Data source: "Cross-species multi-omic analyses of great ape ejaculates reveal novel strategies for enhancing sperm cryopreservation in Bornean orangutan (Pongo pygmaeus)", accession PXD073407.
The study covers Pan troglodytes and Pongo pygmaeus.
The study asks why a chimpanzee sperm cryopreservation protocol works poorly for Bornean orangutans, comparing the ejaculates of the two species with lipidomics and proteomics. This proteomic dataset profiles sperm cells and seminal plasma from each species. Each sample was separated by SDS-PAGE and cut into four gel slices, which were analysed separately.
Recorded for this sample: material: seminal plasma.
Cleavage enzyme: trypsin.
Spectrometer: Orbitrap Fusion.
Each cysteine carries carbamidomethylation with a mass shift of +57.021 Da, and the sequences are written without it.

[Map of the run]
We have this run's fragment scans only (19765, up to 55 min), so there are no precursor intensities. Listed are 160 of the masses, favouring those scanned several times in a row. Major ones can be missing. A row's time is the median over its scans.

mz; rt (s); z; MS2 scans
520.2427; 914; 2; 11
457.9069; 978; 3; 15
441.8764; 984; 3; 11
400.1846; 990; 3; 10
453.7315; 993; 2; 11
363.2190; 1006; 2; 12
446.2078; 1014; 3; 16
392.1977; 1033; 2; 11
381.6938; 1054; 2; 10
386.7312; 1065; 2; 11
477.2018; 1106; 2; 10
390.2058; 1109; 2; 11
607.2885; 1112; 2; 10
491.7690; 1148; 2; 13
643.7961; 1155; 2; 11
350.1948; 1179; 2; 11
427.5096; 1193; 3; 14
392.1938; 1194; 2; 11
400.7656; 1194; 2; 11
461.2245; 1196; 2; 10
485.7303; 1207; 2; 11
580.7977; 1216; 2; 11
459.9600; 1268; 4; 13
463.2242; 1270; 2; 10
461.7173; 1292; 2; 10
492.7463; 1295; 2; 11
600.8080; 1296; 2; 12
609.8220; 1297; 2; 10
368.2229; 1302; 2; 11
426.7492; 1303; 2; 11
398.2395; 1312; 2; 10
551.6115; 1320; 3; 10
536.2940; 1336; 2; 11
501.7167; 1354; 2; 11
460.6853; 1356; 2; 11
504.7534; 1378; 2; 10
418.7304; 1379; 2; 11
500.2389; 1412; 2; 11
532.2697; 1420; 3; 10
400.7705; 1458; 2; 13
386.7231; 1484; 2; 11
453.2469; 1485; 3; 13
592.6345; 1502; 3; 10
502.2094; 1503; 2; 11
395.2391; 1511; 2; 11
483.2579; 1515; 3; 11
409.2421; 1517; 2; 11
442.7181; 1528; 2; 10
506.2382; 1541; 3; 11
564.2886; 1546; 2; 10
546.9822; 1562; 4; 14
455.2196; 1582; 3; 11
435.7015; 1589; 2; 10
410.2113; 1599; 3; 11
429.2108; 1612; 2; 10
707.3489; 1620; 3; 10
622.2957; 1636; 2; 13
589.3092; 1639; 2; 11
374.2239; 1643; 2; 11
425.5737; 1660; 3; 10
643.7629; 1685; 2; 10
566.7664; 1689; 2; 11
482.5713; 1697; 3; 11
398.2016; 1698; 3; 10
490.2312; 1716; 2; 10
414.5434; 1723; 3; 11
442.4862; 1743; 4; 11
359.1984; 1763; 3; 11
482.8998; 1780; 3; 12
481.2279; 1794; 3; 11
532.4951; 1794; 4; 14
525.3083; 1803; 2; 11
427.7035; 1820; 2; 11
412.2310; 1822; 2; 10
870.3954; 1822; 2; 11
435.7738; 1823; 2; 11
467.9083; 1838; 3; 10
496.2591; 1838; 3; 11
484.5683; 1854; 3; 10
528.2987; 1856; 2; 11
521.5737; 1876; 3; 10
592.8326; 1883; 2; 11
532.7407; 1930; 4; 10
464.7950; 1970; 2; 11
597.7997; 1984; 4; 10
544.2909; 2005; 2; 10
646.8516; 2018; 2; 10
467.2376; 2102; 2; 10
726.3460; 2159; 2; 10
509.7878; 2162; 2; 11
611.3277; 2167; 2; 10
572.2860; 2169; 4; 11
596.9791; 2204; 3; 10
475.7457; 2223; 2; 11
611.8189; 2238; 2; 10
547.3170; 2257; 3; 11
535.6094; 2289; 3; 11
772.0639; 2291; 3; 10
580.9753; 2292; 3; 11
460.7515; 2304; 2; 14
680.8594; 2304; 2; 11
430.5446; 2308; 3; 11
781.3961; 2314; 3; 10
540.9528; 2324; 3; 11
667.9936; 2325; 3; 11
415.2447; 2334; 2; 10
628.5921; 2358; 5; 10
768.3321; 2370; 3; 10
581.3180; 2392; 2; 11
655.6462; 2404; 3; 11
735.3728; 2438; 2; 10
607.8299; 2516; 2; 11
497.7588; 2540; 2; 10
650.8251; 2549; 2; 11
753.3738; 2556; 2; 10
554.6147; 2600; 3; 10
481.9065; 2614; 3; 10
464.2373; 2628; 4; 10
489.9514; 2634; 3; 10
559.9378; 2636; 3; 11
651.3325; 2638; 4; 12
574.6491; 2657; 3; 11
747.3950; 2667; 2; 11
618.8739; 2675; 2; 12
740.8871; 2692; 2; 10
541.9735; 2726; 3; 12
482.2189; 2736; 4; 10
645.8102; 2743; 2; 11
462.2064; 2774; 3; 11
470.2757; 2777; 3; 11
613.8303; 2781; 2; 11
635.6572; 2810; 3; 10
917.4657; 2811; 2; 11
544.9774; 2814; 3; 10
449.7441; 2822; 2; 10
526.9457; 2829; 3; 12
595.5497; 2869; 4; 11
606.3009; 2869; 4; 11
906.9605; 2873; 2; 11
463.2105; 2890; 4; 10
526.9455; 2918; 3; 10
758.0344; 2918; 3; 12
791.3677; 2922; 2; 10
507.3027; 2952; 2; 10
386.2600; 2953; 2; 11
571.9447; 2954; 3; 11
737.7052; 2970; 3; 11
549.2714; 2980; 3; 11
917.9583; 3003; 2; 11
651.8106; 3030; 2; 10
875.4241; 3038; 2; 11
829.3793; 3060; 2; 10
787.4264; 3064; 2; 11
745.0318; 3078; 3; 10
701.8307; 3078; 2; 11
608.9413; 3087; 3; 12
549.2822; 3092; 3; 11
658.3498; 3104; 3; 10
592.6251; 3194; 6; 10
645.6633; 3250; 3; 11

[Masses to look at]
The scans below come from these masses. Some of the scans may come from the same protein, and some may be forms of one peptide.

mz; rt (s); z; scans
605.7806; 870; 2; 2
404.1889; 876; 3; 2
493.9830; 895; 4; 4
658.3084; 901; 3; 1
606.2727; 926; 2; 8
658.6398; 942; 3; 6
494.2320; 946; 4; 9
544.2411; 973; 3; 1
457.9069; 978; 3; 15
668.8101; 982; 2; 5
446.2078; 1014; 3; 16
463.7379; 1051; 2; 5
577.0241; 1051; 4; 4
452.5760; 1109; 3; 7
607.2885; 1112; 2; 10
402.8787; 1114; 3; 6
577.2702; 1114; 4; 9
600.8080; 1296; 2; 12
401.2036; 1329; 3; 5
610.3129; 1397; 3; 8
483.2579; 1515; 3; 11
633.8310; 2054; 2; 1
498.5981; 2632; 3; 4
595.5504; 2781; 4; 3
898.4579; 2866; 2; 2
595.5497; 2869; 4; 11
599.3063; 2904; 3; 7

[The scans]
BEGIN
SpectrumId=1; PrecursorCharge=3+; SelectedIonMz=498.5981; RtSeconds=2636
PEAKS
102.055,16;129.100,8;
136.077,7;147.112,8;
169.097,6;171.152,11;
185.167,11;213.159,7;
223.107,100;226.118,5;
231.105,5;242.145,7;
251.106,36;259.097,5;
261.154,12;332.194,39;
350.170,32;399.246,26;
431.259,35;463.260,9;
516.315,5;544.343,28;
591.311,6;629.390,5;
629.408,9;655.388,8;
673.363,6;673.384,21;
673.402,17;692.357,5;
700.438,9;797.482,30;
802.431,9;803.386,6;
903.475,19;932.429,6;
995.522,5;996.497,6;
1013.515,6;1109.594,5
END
Annotated peaks:
223.107: a2
332.194: y3
431.259: y4
350.170: b3
544.343: y5
673.384: y6
903.475: y8
102.055: imm(E)
261.154: y2
802.431: y7
147.112: y1
129.100: y1-H2O
213.159: internal-VL
136.077: imm(Y)
932.429: b8-H2O
591.311: b5
803.386: b7-H2O
1013.515: y9-H2O
692.357: b6
Proposed peptides:
- SYVLQTEELVANK [firm]
Source protein: Semenogelin-2 (SEMG2, P0C7A5, Pongo pygmaeus)

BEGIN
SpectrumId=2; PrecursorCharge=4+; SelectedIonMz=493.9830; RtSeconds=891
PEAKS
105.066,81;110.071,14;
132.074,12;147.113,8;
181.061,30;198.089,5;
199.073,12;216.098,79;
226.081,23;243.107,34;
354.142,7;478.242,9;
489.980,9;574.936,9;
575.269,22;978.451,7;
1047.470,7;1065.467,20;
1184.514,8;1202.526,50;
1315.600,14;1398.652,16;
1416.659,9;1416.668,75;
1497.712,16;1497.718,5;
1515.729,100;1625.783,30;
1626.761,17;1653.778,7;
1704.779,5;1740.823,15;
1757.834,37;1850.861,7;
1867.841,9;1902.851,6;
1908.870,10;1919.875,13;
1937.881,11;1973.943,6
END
Annotated peaks:
1515.729: y13
216.098: b2
1202.526: y10
1757.834: y15
243.107: internal-QN
1625.783: y14-H2O
1065.467: y9
1626.761: y14-NH3
1398.652: y12-H2O
1740.823: y15-NH3
1315.600: y11
110.071: imm(H)
199.073: b2-NH3
1416.659: y12
147.113: y1
1184.514: y10-H2O
978.451: y8
1047.470: y9-H2O
1497.718: y13-H2O
198.089: b2-H2O
Proposed peptides:
- SQNQVTIHSQDQEHGHK [firm]
Source protein: Semenogelin-2 (SEMG2, P0C7A5, Pongo pygmaeus)

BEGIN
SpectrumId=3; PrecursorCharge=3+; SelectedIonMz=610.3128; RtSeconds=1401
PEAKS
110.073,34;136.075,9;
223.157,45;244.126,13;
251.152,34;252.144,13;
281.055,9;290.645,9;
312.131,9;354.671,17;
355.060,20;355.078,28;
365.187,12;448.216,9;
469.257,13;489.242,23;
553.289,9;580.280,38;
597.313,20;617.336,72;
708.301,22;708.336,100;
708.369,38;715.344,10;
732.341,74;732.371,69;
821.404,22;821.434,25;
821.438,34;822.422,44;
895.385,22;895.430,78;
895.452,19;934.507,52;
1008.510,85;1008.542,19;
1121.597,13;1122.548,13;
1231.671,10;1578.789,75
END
Annotated peaks:
1578.789: y14
617.336: y5
223.157: a2
822.422: b8
580.280: b6
110.073: imm(H)
251.152: b2
489.242: y4
365.187: b4
136.075: imm(Y)
290.645: b6++
Proposed peptides:
- HLGGSQELLNYKQEGR [tentative]
Source protein: Semenogelin-2 (SEMG2, P0C7A5, Pongo pygmaeus), if the peptide is right

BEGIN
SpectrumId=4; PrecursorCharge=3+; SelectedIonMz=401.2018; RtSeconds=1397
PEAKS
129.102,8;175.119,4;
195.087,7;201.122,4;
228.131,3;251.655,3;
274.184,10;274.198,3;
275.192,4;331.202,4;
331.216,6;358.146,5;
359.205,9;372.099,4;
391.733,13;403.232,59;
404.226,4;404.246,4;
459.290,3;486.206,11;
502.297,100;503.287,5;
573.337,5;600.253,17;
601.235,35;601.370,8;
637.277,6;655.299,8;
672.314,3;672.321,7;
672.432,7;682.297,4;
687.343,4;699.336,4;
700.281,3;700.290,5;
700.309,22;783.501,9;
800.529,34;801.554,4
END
Annotated peaks:
502.297: y4
403.232: y3
601.235: b5
700.309: b6
486.206: b4
274.184: y2
601.370: y5
195.087: b2
358.146: b3
175.119: y1
682.297: b6-H2O
251.655: y4++
Proposed peptides:
- GHYQN(deam)VVEVR [firm]
Source protein: Semenogelin-2 (SEMG2, P0C7A5, Pongo pygmaeus)

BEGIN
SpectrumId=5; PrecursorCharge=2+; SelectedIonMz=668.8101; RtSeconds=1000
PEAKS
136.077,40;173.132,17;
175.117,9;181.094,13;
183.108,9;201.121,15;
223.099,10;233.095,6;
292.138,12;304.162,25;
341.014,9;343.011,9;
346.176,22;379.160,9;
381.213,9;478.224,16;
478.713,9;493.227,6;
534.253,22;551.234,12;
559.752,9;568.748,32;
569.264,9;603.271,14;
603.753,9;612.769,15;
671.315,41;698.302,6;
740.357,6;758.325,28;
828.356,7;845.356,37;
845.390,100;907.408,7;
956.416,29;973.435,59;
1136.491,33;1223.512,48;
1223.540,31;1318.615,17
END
Annotated peaks:
845.390: y7
973.435: y8
671.315: y5
136.077: imm(Y)
1136.491: y9
568.748: y9++
1223.540: y10
956.416: y8-NH3
304.162: y2
534.253: y4
346.176: b3-H2O
478.224: y8-H2O++
201.121: b2
603.271: y10-H2O++
175.117: y1
379.160: internal-SYQ
478.713: y8-NH3++
559.752: y9-H2O++
603.753: y10-NH3++
828.356: y7-NH3
Proposed peptides:
- ISYQSSHTEER [firm]
Source protein: Semenogelin-2 (SEMG2, P0C7A5, Pongo pygmaeus)

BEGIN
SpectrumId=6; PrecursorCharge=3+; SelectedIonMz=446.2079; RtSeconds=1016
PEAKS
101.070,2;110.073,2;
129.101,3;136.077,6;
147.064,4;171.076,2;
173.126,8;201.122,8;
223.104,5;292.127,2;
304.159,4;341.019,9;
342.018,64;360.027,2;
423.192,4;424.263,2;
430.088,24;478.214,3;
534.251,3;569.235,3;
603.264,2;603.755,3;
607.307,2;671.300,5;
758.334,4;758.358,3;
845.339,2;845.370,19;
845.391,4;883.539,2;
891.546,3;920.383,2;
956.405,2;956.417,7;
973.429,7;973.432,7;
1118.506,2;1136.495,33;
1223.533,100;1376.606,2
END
Same neutral mass as scan 5, in a different charge state and at about the same time. Recurring here: scan 5's b2, y2, y4, y5, y7, y8, y9 and y10.
Annotated peaks:
1223.533: y10
1136.495: y9
845.370: y7
201.122: b2
173.126: a2
973.432: y8
136.077: imm(Y)
671.300: y5
304.159: y2
423.192: y7++
758.334: y6
603.755: y10-NH3++
534.251: y4
478.214: y8-H2O++
956.405: y8-NH3
110.073: imm(H)
603.264: y10-H2O++
1118.506: y9-H2O
101.070: imm(Q)
292.127: internal-YQ
Proposed peptides:
- ISYQSSHTEER [firm]
Source protein: Semenogelin-2 (SEMG2, P0C7A5, Pongo pygmaeus)

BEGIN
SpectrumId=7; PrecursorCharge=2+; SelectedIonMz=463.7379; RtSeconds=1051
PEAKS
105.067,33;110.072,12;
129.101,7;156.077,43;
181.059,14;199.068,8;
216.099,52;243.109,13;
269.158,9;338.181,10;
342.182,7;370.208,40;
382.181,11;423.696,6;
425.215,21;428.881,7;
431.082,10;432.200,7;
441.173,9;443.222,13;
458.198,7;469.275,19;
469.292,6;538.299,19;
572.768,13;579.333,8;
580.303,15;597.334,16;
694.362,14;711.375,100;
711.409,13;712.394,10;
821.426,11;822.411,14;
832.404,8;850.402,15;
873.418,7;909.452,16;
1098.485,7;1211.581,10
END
Compared with scan 2, this peptide measures about 1046.44 Da lighter. The peaks in common include that scan's b2. Moved by the same mass: that scan's y11 to 269.158 (y2 here), y12 to 370.208 (y3 here), y13 to 469.275 (y4 here).
Annotated peaks:
711.375: y6
216.099: b2
156.077: y1
370.208: y3
469.275: y4
597.334: y5
580.303: y5-NH3
822.411: y7-NH3
243.109: internal-QN
443.222: internal-NQVT
110.072: imm(H)
821.426: y7-H2O
269.158: y2
441.173: b4-NH3
458.198: b4
Proposed peptides:
- SQNQVTIH [firm]
Source protein: Semenogelin-2 (SEMG2, P0C7A5, Pongo pygmaeus)

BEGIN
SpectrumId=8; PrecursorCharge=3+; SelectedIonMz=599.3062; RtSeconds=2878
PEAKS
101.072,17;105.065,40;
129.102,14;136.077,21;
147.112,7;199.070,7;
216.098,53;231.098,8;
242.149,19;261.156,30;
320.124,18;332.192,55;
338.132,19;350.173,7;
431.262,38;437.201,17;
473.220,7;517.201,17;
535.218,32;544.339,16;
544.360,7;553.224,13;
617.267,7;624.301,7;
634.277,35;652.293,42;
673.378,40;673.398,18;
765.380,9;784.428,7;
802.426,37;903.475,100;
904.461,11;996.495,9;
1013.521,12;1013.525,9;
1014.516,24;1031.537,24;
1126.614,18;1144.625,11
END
Relative to scan 1, the neutral mass is about 302.12 Da heavier. Shared peaks include that scan's y1, y2, y3, y4, y5, y6, y7 and y8. Moved by the same mass: that scan's b3 to 652.293 (b6 here).
Annotated peaks:
903.475: y8
332.192: y3
216.098: b2
652.293: b6
673.378: y6
431.262: y4
802.426: y7
634.277: b6-H2O
535.218: b5-H2O
261.156: y2
1014.516: y9-NH3
1031.537: y9
136.077: imm(Y)
242.149: internal-LQ
338.132: internal-SSY
320.124: internal-SSY-H2O
1126.614: y10-H2O
101.072: imm(Q)
437.201: internal-SSYV
544.339: y5
129.102: y1-H2O
553.224: b5
1144.625: y10
765.380: b7
1013.525: y9-H2O
231.098: internal-TE
350.173: internal-SYV
473.220: internal-TEEL
784.428: y7-H2O
199.070: b2-NH3
147.112: y1
624.301: a6
Proposed peptides:
- SQSSYVLQTEELVANK [firm]
Source protein: Semenogelin-2 (SEMG2, P0C7A5, Pongo pygmaeus)

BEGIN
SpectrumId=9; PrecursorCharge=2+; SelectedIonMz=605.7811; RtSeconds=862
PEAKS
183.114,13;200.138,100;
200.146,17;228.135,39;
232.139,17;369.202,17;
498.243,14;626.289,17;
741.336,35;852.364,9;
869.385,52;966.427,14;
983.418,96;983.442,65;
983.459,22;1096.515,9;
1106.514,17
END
Annotated peaks:
200.138: a2
983.418: y8
869.385: y7
228.135: b2
741.336: y6
232.139: y2
369.202: y3
626.289: y5
498.243: y4
852.364: y7-NH3
1096.515: y9
Proposed peptides:
- NLNQDQEHGR [firm]
Source protein: Semenogelin-2 (SEMG2, P0C7A5, Pongo pygmaeus)

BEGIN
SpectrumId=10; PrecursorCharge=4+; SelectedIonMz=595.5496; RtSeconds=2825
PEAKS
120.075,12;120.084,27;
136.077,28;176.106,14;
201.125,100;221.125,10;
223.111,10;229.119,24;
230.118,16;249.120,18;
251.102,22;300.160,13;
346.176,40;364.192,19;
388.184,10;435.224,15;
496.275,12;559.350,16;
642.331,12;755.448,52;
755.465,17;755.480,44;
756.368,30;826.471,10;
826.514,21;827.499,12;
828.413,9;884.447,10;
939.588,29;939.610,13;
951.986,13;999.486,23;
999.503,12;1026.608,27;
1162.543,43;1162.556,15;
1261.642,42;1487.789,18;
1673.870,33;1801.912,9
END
Annotated peaks:
201.125: a2
1162.543: y9
1261.642: y10
1673.870: y14
756.368: y6
136.077: imm(Y)
229.119: b2
999.486: y8
1487.789: y12
951.986: y16++
388.184: y9+++
884.447: y7
828.413: y14-H2O++
1801.912: y15
Proposed peptides:
- DIFTTQGELLVYDKN(deam)QHQTK [fair]
- DIFTTQGELLVYDKNQ(deam)HQTK [speculative]
- DIFTTQGELLVYDKNQHQ(deam)TK [speculative]
These differ only in where the modification sits.
Source protein: Semenogelin-2 (SEMG2, P0C7A5, Pongo pygmaeus)

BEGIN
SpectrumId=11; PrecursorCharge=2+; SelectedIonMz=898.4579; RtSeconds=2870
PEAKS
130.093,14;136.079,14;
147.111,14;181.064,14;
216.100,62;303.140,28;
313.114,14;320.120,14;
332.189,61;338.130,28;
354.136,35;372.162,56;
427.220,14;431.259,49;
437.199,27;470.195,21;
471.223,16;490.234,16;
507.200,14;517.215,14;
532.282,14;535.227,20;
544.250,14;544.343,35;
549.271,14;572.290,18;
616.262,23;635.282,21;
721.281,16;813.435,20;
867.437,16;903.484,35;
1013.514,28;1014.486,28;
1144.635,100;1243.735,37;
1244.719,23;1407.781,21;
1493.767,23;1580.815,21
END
Same neutral mass as scan 8, at another charge and at about the same time. Shared peaks include that scan's b2, y1, y3, y4, y5, y8 and y10.
Annotated peaks:
1144.635: y10
216.100: b2
332.189: y3
431.259: y4
903.484: y8
544.343: y5
1013.514: y9-H2O
437.199: internal-SSYV
1493.767: y13
1580.815: y14
147.111: y1
Proposed peptides:
- SQSSYVLQTEELVANK [firm]
Source protein: Semenogelin-2 (SEMG2, P0C7A5, Pongo pygmaeus)

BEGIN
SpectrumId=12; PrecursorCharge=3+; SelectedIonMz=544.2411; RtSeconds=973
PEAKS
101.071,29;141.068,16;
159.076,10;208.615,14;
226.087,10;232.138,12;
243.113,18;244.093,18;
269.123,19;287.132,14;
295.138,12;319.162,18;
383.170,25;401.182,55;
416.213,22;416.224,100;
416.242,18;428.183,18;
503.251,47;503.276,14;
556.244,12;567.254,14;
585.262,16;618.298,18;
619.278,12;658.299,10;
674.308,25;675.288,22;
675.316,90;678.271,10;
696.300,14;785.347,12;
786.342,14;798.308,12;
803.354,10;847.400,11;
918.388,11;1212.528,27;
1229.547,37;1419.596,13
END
Annotated peaks:
416.224: y4
675.316: y7
401.182: b4
503.251: y5
101.071: imm(Q)
1212.528: y12-H2O
383.170: b4-H2O
269.123: b3-H2O
244.093: internal-QD
585.262: b6
141.068: b2-H2O
696.300: b7-NH3
208.615: y4++
567.254: y11++
786.342: y8-NH3
287.132: b3
785.347: y8-H2O
232.138: y2
918.388: y9
803.354: y8
159.076: b2
Proposed peptides:
- GTQNPSQDQGN(deam)SPSGR [good]
Source protein: Semenogelin-2 (SEMG2, P0C7A5, Pongo pygmaeus)

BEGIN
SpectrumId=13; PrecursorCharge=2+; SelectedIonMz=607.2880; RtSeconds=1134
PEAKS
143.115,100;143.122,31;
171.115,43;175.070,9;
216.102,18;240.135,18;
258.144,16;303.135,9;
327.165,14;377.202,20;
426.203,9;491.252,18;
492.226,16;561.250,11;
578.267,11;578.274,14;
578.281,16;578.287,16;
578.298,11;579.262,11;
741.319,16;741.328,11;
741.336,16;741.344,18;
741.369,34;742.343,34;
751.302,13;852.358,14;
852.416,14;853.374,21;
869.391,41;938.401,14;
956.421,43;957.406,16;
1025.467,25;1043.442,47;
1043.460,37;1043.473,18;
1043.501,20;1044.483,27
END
Annotated peaks:
143.115: a2
171.115: b2
956.421: y8
869.391: y7
1043.460: y9
1025.467: y9-H2O
377.202: y3
240.135: b3-H2O
491.252: y4
741.344: y6
258.144: b3
578.281: y5
327.165: b4-H2O
852.358: y7-NH3
561.250: y5-NH3
175.070: internal-SS
426.203: y7-H2O++
Proposed peptides:
- GLSSQYSNTEK [tentative]
- GISSQYSNTEK [tentative]
I/L variants: identical fragment masses.
Source protein: Semenogelin-2 (SEMG2, P0C7A5, Pongo pygmaeus)

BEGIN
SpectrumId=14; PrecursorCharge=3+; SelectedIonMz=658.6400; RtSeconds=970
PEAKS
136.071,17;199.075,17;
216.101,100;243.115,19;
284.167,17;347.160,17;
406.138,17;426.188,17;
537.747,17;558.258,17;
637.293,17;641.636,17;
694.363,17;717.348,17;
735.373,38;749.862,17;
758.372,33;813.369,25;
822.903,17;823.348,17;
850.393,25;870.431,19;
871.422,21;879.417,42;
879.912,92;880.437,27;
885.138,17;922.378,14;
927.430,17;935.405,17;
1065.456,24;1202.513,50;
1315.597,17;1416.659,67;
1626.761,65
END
Against scan 2, the neutral mass is about 1.00 Da heavier. The peaks in common include that scan's b2, y9, y10, y11 and y12.
Annotated peaks:
216.101: b2
879.912: y15++
1416.659: y12
1626.761: y14-NH3
1202.513: y10
758.372: y13++
850.393: y7
1065.456: y9
558.258: b5
199.075: b2-NH3
284.167: y2
717.348: y6-H2O
749.862: y13-NH3++
1315.597: y11
Proposed peptides:
- SQN(deam)QVTIHSQDQEHGHK [fair]
- SQNQ(deam)VTIHSQDQEHGHK [speculative]
These differ only in where the modification sits.
Source protein: Semenogelin-2 (SEMG2, P0C7A5, Pongo pygmaeus)

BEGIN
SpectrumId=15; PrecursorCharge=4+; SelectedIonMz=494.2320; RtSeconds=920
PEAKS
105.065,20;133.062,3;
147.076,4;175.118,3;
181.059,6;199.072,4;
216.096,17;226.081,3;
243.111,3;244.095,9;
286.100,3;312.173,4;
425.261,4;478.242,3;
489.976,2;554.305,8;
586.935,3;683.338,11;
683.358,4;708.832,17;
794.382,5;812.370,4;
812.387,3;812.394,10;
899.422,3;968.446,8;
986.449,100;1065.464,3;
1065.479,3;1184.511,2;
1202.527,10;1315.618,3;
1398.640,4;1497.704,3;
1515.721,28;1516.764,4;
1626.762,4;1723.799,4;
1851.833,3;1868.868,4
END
Against scan 2, the neutral mass is about 1.00 Da heavier. Shared peaks include scan 2's b2, y9, y10, y11 and y13.
Annotated peaks:
1515.721: y13
216.096: b2
708.832: y12++
1202.527: y10
199.072: b2-NH3
1626.762: y14-NH3
1868.868: y16-H2O
1398.640: y12-H2O
1065.464: y9
586.935: y15+++
1497.704: y13-H2O
1315.618: y11
478.242: y4
1184.511: y10-H2O
489.976: precursor-NH3++++
Proposed peptides:
- SQN(deam)QVTIHSQDQEHGHK [fair]
- SQNQ(deam)VTIHSQDQEHGHK [speculative]
These differ only in where the modification sits.
Source protein: Semenogelin-2 (SEMG2, P0C7A5, Pongo pygmaeus)

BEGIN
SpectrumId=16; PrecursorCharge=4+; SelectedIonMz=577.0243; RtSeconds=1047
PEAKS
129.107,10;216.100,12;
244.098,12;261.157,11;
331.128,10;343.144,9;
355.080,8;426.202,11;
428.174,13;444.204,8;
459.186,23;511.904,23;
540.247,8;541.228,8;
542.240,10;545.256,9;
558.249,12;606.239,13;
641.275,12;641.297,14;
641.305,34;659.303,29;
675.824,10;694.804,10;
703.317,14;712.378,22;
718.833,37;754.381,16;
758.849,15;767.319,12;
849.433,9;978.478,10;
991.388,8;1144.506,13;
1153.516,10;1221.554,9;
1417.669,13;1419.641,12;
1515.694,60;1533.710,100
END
Annotated peaks:
1533.710: y13
1515.694: y13-H2O
718.833: y12++
659.303: b6
459.186: b4
511.904: y13+++
712.378: y6
754.381: b7-H2O
758.849: y13-NH3++
641.297: b6-H2O
558.249: b5
1419.641: y12-NH3
216.100: b2
261.157: y2
978.478: y8
331.128: b3
545.256: y9-NH3++
849.433: y7
1221.554: y10
540.247: b5-H2O
541.228: b5-NH3
Proposed peptides:
- SQDQVTIPSQDQEHGHKENK [firm]
Source protein: Semenogelin-2 (SEMG2, P0C7A5, Pongo pygmaeus)

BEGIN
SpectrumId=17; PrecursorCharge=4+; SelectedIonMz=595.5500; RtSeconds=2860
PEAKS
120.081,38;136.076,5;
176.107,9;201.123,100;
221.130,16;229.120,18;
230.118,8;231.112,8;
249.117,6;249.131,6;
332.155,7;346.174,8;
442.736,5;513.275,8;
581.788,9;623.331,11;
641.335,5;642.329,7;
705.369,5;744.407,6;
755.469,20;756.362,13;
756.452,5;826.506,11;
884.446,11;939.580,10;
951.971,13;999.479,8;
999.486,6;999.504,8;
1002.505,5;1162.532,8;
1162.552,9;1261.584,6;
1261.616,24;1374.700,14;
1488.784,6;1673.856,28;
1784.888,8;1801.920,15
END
Annotated peaks:
201.123: a2
120.081: imm(F)
1673.856: y14
1261.616: y10
229.120: b2
1801.920: y15
1374.700: y11
756.362: y6
951.971: y16++
884.446: y7
623.331: y5-H2O
1162.552: y9
581.788: y9++
1784.888: y15-NH3
513.275: y4
999.486: y8
744.407: y12++
136.076: imm(Y)
442.736: y7++
1002.505: b17++
641.335: y5
Proposed peptides:
- DIFTTQGELLVYDKN(deam)QHQTK [good]
Source protein: Semenogelin-2 (SEMG2, P0C7A5, Pongo pygmaeus)

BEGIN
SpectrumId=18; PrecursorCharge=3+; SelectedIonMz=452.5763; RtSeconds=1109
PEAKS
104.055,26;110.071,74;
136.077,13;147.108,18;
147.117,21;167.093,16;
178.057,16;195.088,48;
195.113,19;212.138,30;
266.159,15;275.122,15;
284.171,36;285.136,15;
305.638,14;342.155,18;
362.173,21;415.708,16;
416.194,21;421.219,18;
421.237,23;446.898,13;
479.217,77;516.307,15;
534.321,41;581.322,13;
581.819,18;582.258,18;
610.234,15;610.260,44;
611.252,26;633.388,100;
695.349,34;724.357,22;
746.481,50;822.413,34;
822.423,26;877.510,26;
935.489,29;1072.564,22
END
Annotated peaks:
633.388: y5
479.217: b4
110.071: imm(H)
746.481: y6
195.088: b2
610.260: b5
534.321: y4
284.171: y2
822.413: b7
935.489: b8
877.510: y7
104.055: imm(M)
421.237: y3
1072.564: b9
362.173: b6++
342.155: b3
581.819: y9++ iso1
167.093: a2
285.136: internal-HF
516.307: y4-H2O
581.322: y9++
446.898: precursor-NH3+++
Proposed peptides:
- GHFHMIVIHHK [firm]
Source protein: Semenogelin-2 (SEMG2, P0C7A5, Pongo pygmaeus)

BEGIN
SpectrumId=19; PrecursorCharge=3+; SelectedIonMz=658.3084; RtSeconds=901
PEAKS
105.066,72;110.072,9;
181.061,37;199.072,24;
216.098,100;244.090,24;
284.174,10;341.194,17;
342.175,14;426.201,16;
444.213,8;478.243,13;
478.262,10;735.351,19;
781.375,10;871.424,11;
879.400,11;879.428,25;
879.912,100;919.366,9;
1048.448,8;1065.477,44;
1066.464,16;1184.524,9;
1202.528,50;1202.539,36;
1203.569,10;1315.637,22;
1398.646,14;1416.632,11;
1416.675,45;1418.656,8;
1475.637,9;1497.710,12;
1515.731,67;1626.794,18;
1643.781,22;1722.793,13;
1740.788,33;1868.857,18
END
The same neutral mass as scan 2, at another charge and at about the same time. Recurring here: that scan's b2, y9, y10, y12 and y13.
Annotated peaks:
216.098: b2
1515.731: y13
1202.528: y10
1416.675: y12
1065.477: y9
1740.788: y15-NH3
879.428: y15++
199.072: b2-NH3
1643.781: y14
1315.637: y11
735.351: y6
1868.857: y16-NH3
1626.794: y14-NH3
341.194: y3
1398.646: y12-H2O
342.175: internal-NQV
478.243: y4
1497.710: y13-H2O
284.174: y2
110.072: imm(H)
1184.524: y10-H2O
1048.448: y9-NH3
Proposed peptides:
- SQNQVTIHSQDQEHGHK [firm]
Source protein: Semenogelin-2 (SEMG2, P0C7A5, Pongo pygmaeus)

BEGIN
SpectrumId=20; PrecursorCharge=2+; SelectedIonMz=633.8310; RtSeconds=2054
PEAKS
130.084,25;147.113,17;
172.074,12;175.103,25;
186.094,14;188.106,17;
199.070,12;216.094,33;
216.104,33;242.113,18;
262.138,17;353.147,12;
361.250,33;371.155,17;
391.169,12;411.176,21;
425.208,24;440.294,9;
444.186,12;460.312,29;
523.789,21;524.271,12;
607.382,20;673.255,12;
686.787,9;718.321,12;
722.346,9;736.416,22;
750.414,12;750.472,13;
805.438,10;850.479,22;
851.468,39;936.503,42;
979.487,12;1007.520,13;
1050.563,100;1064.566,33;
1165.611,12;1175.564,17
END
Annotated peaks:
936.503: y8
1064.566: y9
130.084: y1-NH3
425.208: y3
371.155: b4-NH3
147.113: y1
262.138: y2
524.271: y4
1165.611: y10
Proposed peptides:
- TTQGELLVYDK [firm]
Source protein: Semenogelin-2 (SEMG2, P0C7A5, Pongo pygmaeus)

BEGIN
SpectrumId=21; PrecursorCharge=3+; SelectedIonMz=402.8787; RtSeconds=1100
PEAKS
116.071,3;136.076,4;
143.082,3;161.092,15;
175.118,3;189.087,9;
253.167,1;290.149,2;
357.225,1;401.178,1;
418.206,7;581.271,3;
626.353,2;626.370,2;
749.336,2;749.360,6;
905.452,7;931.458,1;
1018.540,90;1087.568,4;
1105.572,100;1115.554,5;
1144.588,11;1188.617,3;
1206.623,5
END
Annotated peaks:
1105.572: y9
1018.540: y8
161.092: a2
189.087: b2
905.452: y7
418.206: y3
749.360: y6
1206.623: precursor
1087.568: y9-H2O
136.076: imm(Y)
175.118: y1
581.271: y4
626.370: b6
290.149: y2
401.178: y3-NH3
357.225: internal-SLR
Proposed peptides:
- TSLRPAYQDR [firm]
Source protein: Semenogelin-2 (SEMG2, P0C7A5, Pongo pygmaeus)

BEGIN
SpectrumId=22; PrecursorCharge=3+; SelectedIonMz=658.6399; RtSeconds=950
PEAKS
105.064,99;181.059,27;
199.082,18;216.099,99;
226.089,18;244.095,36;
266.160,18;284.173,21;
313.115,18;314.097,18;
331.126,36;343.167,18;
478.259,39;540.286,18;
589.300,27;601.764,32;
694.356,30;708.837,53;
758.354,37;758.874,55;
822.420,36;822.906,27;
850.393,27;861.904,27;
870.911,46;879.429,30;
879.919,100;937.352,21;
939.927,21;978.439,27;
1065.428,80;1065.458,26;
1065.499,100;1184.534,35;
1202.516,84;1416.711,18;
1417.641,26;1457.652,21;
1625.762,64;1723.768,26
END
Relative to scan 19, this peptide measures about 0.99 Da heavier. The peaks in common include scan 19's b2, y2, y9 and y10. Shifted by that mass, divided by the ion's charge: scan 19's y15++ to 879.919.
Annotated peaks:
879.919: y15++
216.099: b2
1202.516: y10
1625.762: y14-H2O
708.837: y12++
870.911: y15-H2O++
478.259: y4
758.354: y13++
244.095: internal-QN(deam)
331.126: b3
1184.534: y10-H2O
601.764: y10++
850.393: y7
978.439: y8
1065.458: y9
284.173: y2
314.097: b3-NH3
266.160: y2-H2O
313.115: b3-H2O
Proposed peptides:
- SQN(deam)QVTIHSQDQEHGHK [firm]
Source protein: Semenogelin-2 (SEMG2, P0C7A5, Pongo pygmaeus)

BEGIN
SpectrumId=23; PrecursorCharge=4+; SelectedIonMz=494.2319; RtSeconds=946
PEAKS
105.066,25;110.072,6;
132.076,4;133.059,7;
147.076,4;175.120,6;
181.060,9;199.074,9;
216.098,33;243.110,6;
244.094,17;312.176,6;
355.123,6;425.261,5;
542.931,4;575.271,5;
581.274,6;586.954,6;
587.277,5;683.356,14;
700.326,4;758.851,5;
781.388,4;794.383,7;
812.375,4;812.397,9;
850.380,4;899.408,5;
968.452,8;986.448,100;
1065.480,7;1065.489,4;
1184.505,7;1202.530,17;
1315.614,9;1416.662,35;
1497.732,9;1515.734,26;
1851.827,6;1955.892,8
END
The same neutral mass as scan 22, at another charge and at about the same time. Recurring here: that scan's b2, y7, y9 and y10.
Annotated peaks:
1416.662: y12
216.098: b2
1515.734: y13
1202.530: y10
1497.732: y13-H2O
1315.614: y11
199.074: b2-NH3
1065.480: y9
110.072: imm(H)
700.326: y12-NH3++
850.380: y7
Proposed peptides:
- SQN(deam)QVTIHSQDQEHGHK [fair]
- SQNQ(deam)VTIHSQDQEHGHK [speculative]
These differ only in where the modification sits.
Source protein: Semenogelin-2 (SEMG2, P0C7A5, Pongo pygmaeus), if the peptide is right

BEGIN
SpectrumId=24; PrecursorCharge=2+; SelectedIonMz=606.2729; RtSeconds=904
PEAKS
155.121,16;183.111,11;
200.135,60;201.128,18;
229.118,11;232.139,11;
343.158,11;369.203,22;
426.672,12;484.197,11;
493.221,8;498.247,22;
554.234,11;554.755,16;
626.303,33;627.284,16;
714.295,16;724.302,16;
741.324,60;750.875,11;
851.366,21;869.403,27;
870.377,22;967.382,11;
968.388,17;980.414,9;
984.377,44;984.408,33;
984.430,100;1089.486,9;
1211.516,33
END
Annotated peaks:
741.324: y6
984.408: y8
626.303: y5
870.377: y7
369.203: y3
498.247: y4
714.295: b6
724.302: y6-NH3
232.139: y2
484.197: y8-NH3++
967.382: y8-NH3
980.414: b8
Proposed peptides:
- NLNQ(deam)DQEHGR [tentative]
- NLN(deam)QDQEHGR [speculative]
- N(deam)LNQDQEHGR [speculative]
These differ only in where the modification sits.
Source protein: Semenogelin-2 (SEMG2, P0C7A5, Pongo pygmaeus)

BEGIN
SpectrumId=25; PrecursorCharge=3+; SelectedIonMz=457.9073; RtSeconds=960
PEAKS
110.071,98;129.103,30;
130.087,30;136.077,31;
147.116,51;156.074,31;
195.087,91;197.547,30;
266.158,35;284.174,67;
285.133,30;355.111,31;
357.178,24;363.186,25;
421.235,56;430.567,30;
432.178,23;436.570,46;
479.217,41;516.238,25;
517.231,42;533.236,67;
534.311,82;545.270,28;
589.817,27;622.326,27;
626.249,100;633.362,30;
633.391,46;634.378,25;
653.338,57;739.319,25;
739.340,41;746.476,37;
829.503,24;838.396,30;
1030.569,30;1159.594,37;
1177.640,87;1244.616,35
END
Compared with scan 18, this peptide measures about 15.99 Da heavier. The peaks in common include scan 18's b2, b4, y2, y3, y4, y5 and y6. Shifted by that mass: scan 18's b5 to 626.249, b7 to 838.396.
Annotated peaks:
626.249: b5
110.071: imm(H)
195.087: b2
1177.640: y9
534.311: y4
284.174: y2
421.235: y3
147.116: y1
633.391: y5
739.340: b6
479.217: b4
746.476: y6
1030.569: y8
129.103: y1-H2O
130.087: y1-NH3
838.396: b7
Proposed peptides:
- GHFHM(ox)IVIHHK [firm]
Source protein: Semenogelin-2 (SEMG2, P0C7A5, Pongo pygmaeus)

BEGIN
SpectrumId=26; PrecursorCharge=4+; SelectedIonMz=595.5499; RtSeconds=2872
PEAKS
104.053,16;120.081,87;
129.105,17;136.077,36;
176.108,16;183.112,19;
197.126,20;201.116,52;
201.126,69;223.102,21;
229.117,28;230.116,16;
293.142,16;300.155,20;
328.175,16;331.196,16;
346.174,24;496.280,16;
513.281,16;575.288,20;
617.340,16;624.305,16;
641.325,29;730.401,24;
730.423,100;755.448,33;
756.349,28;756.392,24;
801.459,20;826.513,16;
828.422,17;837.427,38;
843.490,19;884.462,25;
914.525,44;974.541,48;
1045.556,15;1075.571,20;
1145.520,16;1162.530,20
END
Same precursor as scan 17 and at about the same time. The peaks in common include that scan's b2, y4, y5, y6, y7 and y9.
Annotated peaks:
120.081: imm(F)
201.126: a2
837.427: y14++
136.077: imm(Y)
641.325: y5
229.117: b2
756.349: y6
884.462: y7
300.155: internal-GEL
1162.530: y9
828.422: y14-H2O++
624.305: y5-NH3
513.281: y4
1145.520: y9-NH3
Proposed peptides:
- DIFTTQGELLVYDKN(deam)QHQTK [fair]
- DIFTTQGELLVYDKNQ(deam)HQTK [speculative]
These differ only in where the modification sits.
Source protein: Semenogelin-2 (SEMG2, P0C7A5, Pongo pygmaeus)

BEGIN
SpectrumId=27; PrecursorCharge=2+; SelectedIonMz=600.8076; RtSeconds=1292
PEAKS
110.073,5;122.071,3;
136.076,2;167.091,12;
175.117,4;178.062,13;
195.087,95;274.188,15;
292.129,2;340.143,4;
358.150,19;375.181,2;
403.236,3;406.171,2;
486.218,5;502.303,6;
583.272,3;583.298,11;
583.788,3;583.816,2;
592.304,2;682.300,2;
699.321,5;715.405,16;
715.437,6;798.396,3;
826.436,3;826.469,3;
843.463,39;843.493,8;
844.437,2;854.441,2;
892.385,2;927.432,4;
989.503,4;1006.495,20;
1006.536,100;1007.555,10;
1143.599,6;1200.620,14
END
Compared with scan 4, the neutral mass is about 0.98 Da lighter. The peaks in common include that scan's b2, b3, b4, y1, y2, y3 and y4. Shifted by that mass: that scan's b6 to 699.321.
Annotated peaks:
1006.536: y8
195.087: b2
843.463: y7
358.150: b3
715.405: y6
274.188: y2
1200.620: precursor
167.091: a2
502.303: y4
1143.599: y9
486.218: b4
699.321: b6
110.073: imm(H)
340.143: b3-H2O
175.117: y1
927.432: b8
989.503: y8-NH3
403.236: y3
826.436: y7-NH3
798.396: b7
292.129: internal-YQ
592.304: precursor-NH3++
136.076: imm(Y)
682.300: b6-NH3
406.171: internal-YQN
Proposed peptides:
- GHYQNVVEVR [firm]
Source protein: Semenogelin-2 (SEMG2, P0C7A5, Pongo pygmaeus)

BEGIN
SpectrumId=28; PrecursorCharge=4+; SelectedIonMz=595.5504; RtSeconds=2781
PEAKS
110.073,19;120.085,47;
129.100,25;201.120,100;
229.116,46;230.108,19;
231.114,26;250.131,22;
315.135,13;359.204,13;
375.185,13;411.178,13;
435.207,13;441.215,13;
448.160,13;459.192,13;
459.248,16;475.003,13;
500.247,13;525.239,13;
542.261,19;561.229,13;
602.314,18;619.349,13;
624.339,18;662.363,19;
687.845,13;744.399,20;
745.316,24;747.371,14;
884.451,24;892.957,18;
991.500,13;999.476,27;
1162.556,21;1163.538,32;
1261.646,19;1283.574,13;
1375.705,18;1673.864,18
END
The same precursor as scan 17. Recurring here: scan 17's b2, y7, y8, y9, y12++ and y14.
Annotated peaks:
201.120: a2
229.116: b2
999.476: y8
884.451: y7
1162.556: y9
744.399: y12++
110.073: imm(H)
892.957: y15-NH3++
1673.864: y14
500.247: y8++
687.845: y11++
Proposed peptides:
- DIFTTQGELLVYDKN(deam)QHQTK [fair]
- DIFTTQGELLVYDKNQ(deam)HQTK [speculative]
- DIFTTQGELLVYDKNQHQ(deam)TK [speculative]
These differ only in where the modification sits.
Source protein: Semenogelin-2 (SEMG2, P0C7A5, Pongo pygmaeus)

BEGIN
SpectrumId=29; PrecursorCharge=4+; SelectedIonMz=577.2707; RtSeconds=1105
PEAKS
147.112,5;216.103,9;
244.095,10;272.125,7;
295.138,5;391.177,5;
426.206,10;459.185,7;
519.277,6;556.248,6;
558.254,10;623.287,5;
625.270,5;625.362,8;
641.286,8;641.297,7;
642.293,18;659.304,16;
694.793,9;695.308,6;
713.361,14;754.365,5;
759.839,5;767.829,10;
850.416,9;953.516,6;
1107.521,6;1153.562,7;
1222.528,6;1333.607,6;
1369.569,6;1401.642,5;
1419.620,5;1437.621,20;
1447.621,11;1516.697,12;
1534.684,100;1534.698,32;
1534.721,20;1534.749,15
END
Against scan 16, this peptide measures about 0.99 Da heavier. The peaks in common include scan 16's b4, b5 and b6. Moved by the same mass: that scan's y6 to 713.361, y7 to 850.416, y10 to 1222.528, y13 to 1534.684.
Annotated peaks:
1534.684: y13
1437.621: y12
659.304: b6
713.361: y6
1516.697: y13-H2O
244.095: internal-QD
558.254: b5
850.416: y7
641.286: b6-H2O
459.185: b4
519.277: y4
1222.528: y10
1107.521: y9
1419.620: y12-H2O
147.112: y1
754.365: b7-H2O
391.177: y3
Proposed peptides:
- SQDQVTIPSQDQEHGHKEN(deam)K [good]
Source protein: Semenogelin-2 (SEMG2, P0C7A5, Pongo pygmaeus)

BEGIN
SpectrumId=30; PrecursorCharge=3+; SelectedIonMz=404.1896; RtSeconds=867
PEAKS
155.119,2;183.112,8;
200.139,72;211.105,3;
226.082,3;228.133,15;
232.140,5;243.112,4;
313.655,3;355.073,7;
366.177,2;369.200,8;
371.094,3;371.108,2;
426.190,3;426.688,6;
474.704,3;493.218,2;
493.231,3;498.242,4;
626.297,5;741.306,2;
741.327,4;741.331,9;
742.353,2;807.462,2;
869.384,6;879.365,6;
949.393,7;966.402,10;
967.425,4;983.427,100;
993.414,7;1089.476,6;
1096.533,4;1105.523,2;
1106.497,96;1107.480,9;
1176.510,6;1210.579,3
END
The same neutral mass as scan 9, in a different charge state and at about the same time. The peaks in common include scan 9's b2, y2, y3, y4, y5, y6, y7 and y8.
Annotated peaks:
983.427: y8
200.139: a2
228.133: b2
966.402: y8-NH3
369.200: y3
869.384: y7
426.688: y7-NH3++
232.140: y2
626.297: y5
741.327: y6
498.242: y4
426.190: y7-H2O++
313.655: y5++
211.105: b2-NH3
366.177: y9+++
Proposed peptides:
- NLNQDQEHGR [firm]
Source protein: Semenogelin-2 (SEMG2, P0C7A5, Pongo pygmaeus)

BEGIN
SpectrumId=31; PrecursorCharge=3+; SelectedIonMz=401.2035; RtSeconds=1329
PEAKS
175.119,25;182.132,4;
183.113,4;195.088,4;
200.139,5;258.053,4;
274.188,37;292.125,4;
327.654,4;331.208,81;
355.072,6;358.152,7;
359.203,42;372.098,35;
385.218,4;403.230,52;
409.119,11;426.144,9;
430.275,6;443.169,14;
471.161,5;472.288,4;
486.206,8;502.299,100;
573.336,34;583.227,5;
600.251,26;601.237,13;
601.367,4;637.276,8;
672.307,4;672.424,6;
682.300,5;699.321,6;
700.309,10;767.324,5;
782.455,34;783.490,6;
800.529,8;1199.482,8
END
The same precursor as scan 4. Shared peaks include that scan's b4, b5, b6, y1, y2, y3, y4 and y5.
Annotated peaks:
502.299: y4
403.230: y3
274.188: y2
175.119: y1
601.237: b5
700.309: b6
486.206: b4
358.152: b3
583.227: b5-H2O
682.300: b6-H2O
195.088: b2
601.367: y5
385.218: y3-H2O
672.307: a6
Proposed peptides:
- GHYQN(deam)VVEVR [good]
Source protein: Semenogelin-2 (SEMG2, P0C7A5, Pongo pygmaeus)

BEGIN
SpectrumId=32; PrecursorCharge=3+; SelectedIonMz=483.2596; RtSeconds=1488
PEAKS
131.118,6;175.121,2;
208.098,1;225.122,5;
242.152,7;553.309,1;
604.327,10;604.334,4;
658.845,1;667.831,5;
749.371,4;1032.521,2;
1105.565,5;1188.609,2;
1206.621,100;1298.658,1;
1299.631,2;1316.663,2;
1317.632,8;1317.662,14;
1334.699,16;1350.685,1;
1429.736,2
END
Relative to scan 21, the neutral mass is about 241.14 Da heavier. Recurring here: that scan's y1, y6 and y9.
Annotated peaks:
1206.621: y10
1334.699: y11
1317.662: y11-NH3
242.152: b2
1105.565: y9
225.122: b2-NH3
749.371: y6
1188.609: y10-H2O
175.121: y1
1316.663: y11-H2O
658.845: y11-H2O++
Proposed peptides:
- LQTSLRPAYQDR [good]
Source protein: Semenogelin-2 (SEMG2, P0C7A5, Pongo pygmaeus)

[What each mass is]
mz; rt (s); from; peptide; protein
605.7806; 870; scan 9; NLNQDQEHGR; SEMG2
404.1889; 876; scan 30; NLNQDQEHGR; SEMG2
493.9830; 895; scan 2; SQNQVTIHSQDQEHGHK; SEMG2
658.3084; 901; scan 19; SQNQVTIHSQDQEHGHK; SEMG2
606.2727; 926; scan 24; NLNQ(deam)DQEHGR (site uncertain); SEMG2
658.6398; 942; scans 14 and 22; SQN(deam)QVTIHSQDQEHGHK; SEMG2
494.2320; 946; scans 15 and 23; SQN(deam)QVTIHSQDQEHGHK (site uncertain); SEMG2
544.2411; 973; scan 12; GTQNPSQDQGN(deam)SPSGR; SEMG2
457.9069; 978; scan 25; GHFHM(ox)IVIHHK; SEMG2
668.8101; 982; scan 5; ISYQSSHTEER; SEMG2
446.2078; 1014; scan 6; ISYQSSHTEER; SEMG2
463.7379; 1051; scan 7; SQNQVTIH; SEMG2
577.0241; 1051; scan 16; SQDQVTIPSQDQEHGHKENK; SEMG2
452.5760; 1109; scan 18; GHFHMIVIHHK; SEMG2
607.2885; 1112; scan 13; GLSSQYSNTEK (I or L uncertain); SEMG2
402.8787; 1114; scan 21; TSLRPAYQDR; SEMG2
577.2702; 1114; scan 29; SQDQVTIPSQDQEHGHKEN(deam)K; SEMG2
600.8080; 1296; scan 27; GHYQNVVEVR; SEMG2
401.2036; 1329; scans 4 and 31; GHYQN(deam)VVEVR; SEMG2
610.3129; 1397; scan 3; HLGGSQELLNYKQEGR (uncertain); SEMG2, if the peptide is right
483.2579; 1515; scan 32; LQTSLRPAYQDR; SEMG2
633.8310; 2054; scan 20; TTQGELLVYDK; SEMG2
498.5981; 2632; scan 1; SYVLQTEELVANK; SEMG2
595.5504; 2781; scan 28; DIFTTQGELLVYDKN(deam)QHQTK (site uncertain); SEMG2
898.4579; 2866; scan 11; SQSSYVLQTEELVANK; SEMG2
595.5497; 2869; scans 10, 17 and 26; DIFTTQGELLVYDKN(deam)QHQTK; SEMG2
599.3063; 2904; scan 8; SQSSYVLQTEELVANK; SEMG2

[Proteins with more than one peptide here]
- Scans 1, 2, 4, 5, 6, 7, 8, 9, 10, 11, 12, 13, 14, 15, 16, 17, 18, 19, 20, 21, 22, 24, 25, 26, 27, 28, 29, 30, 31 and 32: 15 peptides of Semenogelin-2 (SEMG2, P0C7A5, Pongo pygmaeus). These scans cover residues 121-131, 138-164, 190-205, 217-226, 233-244, 251-280, 285-295, 325-341 and 445-464 of its 581 residues. Scans 3 and 23 may belong here too.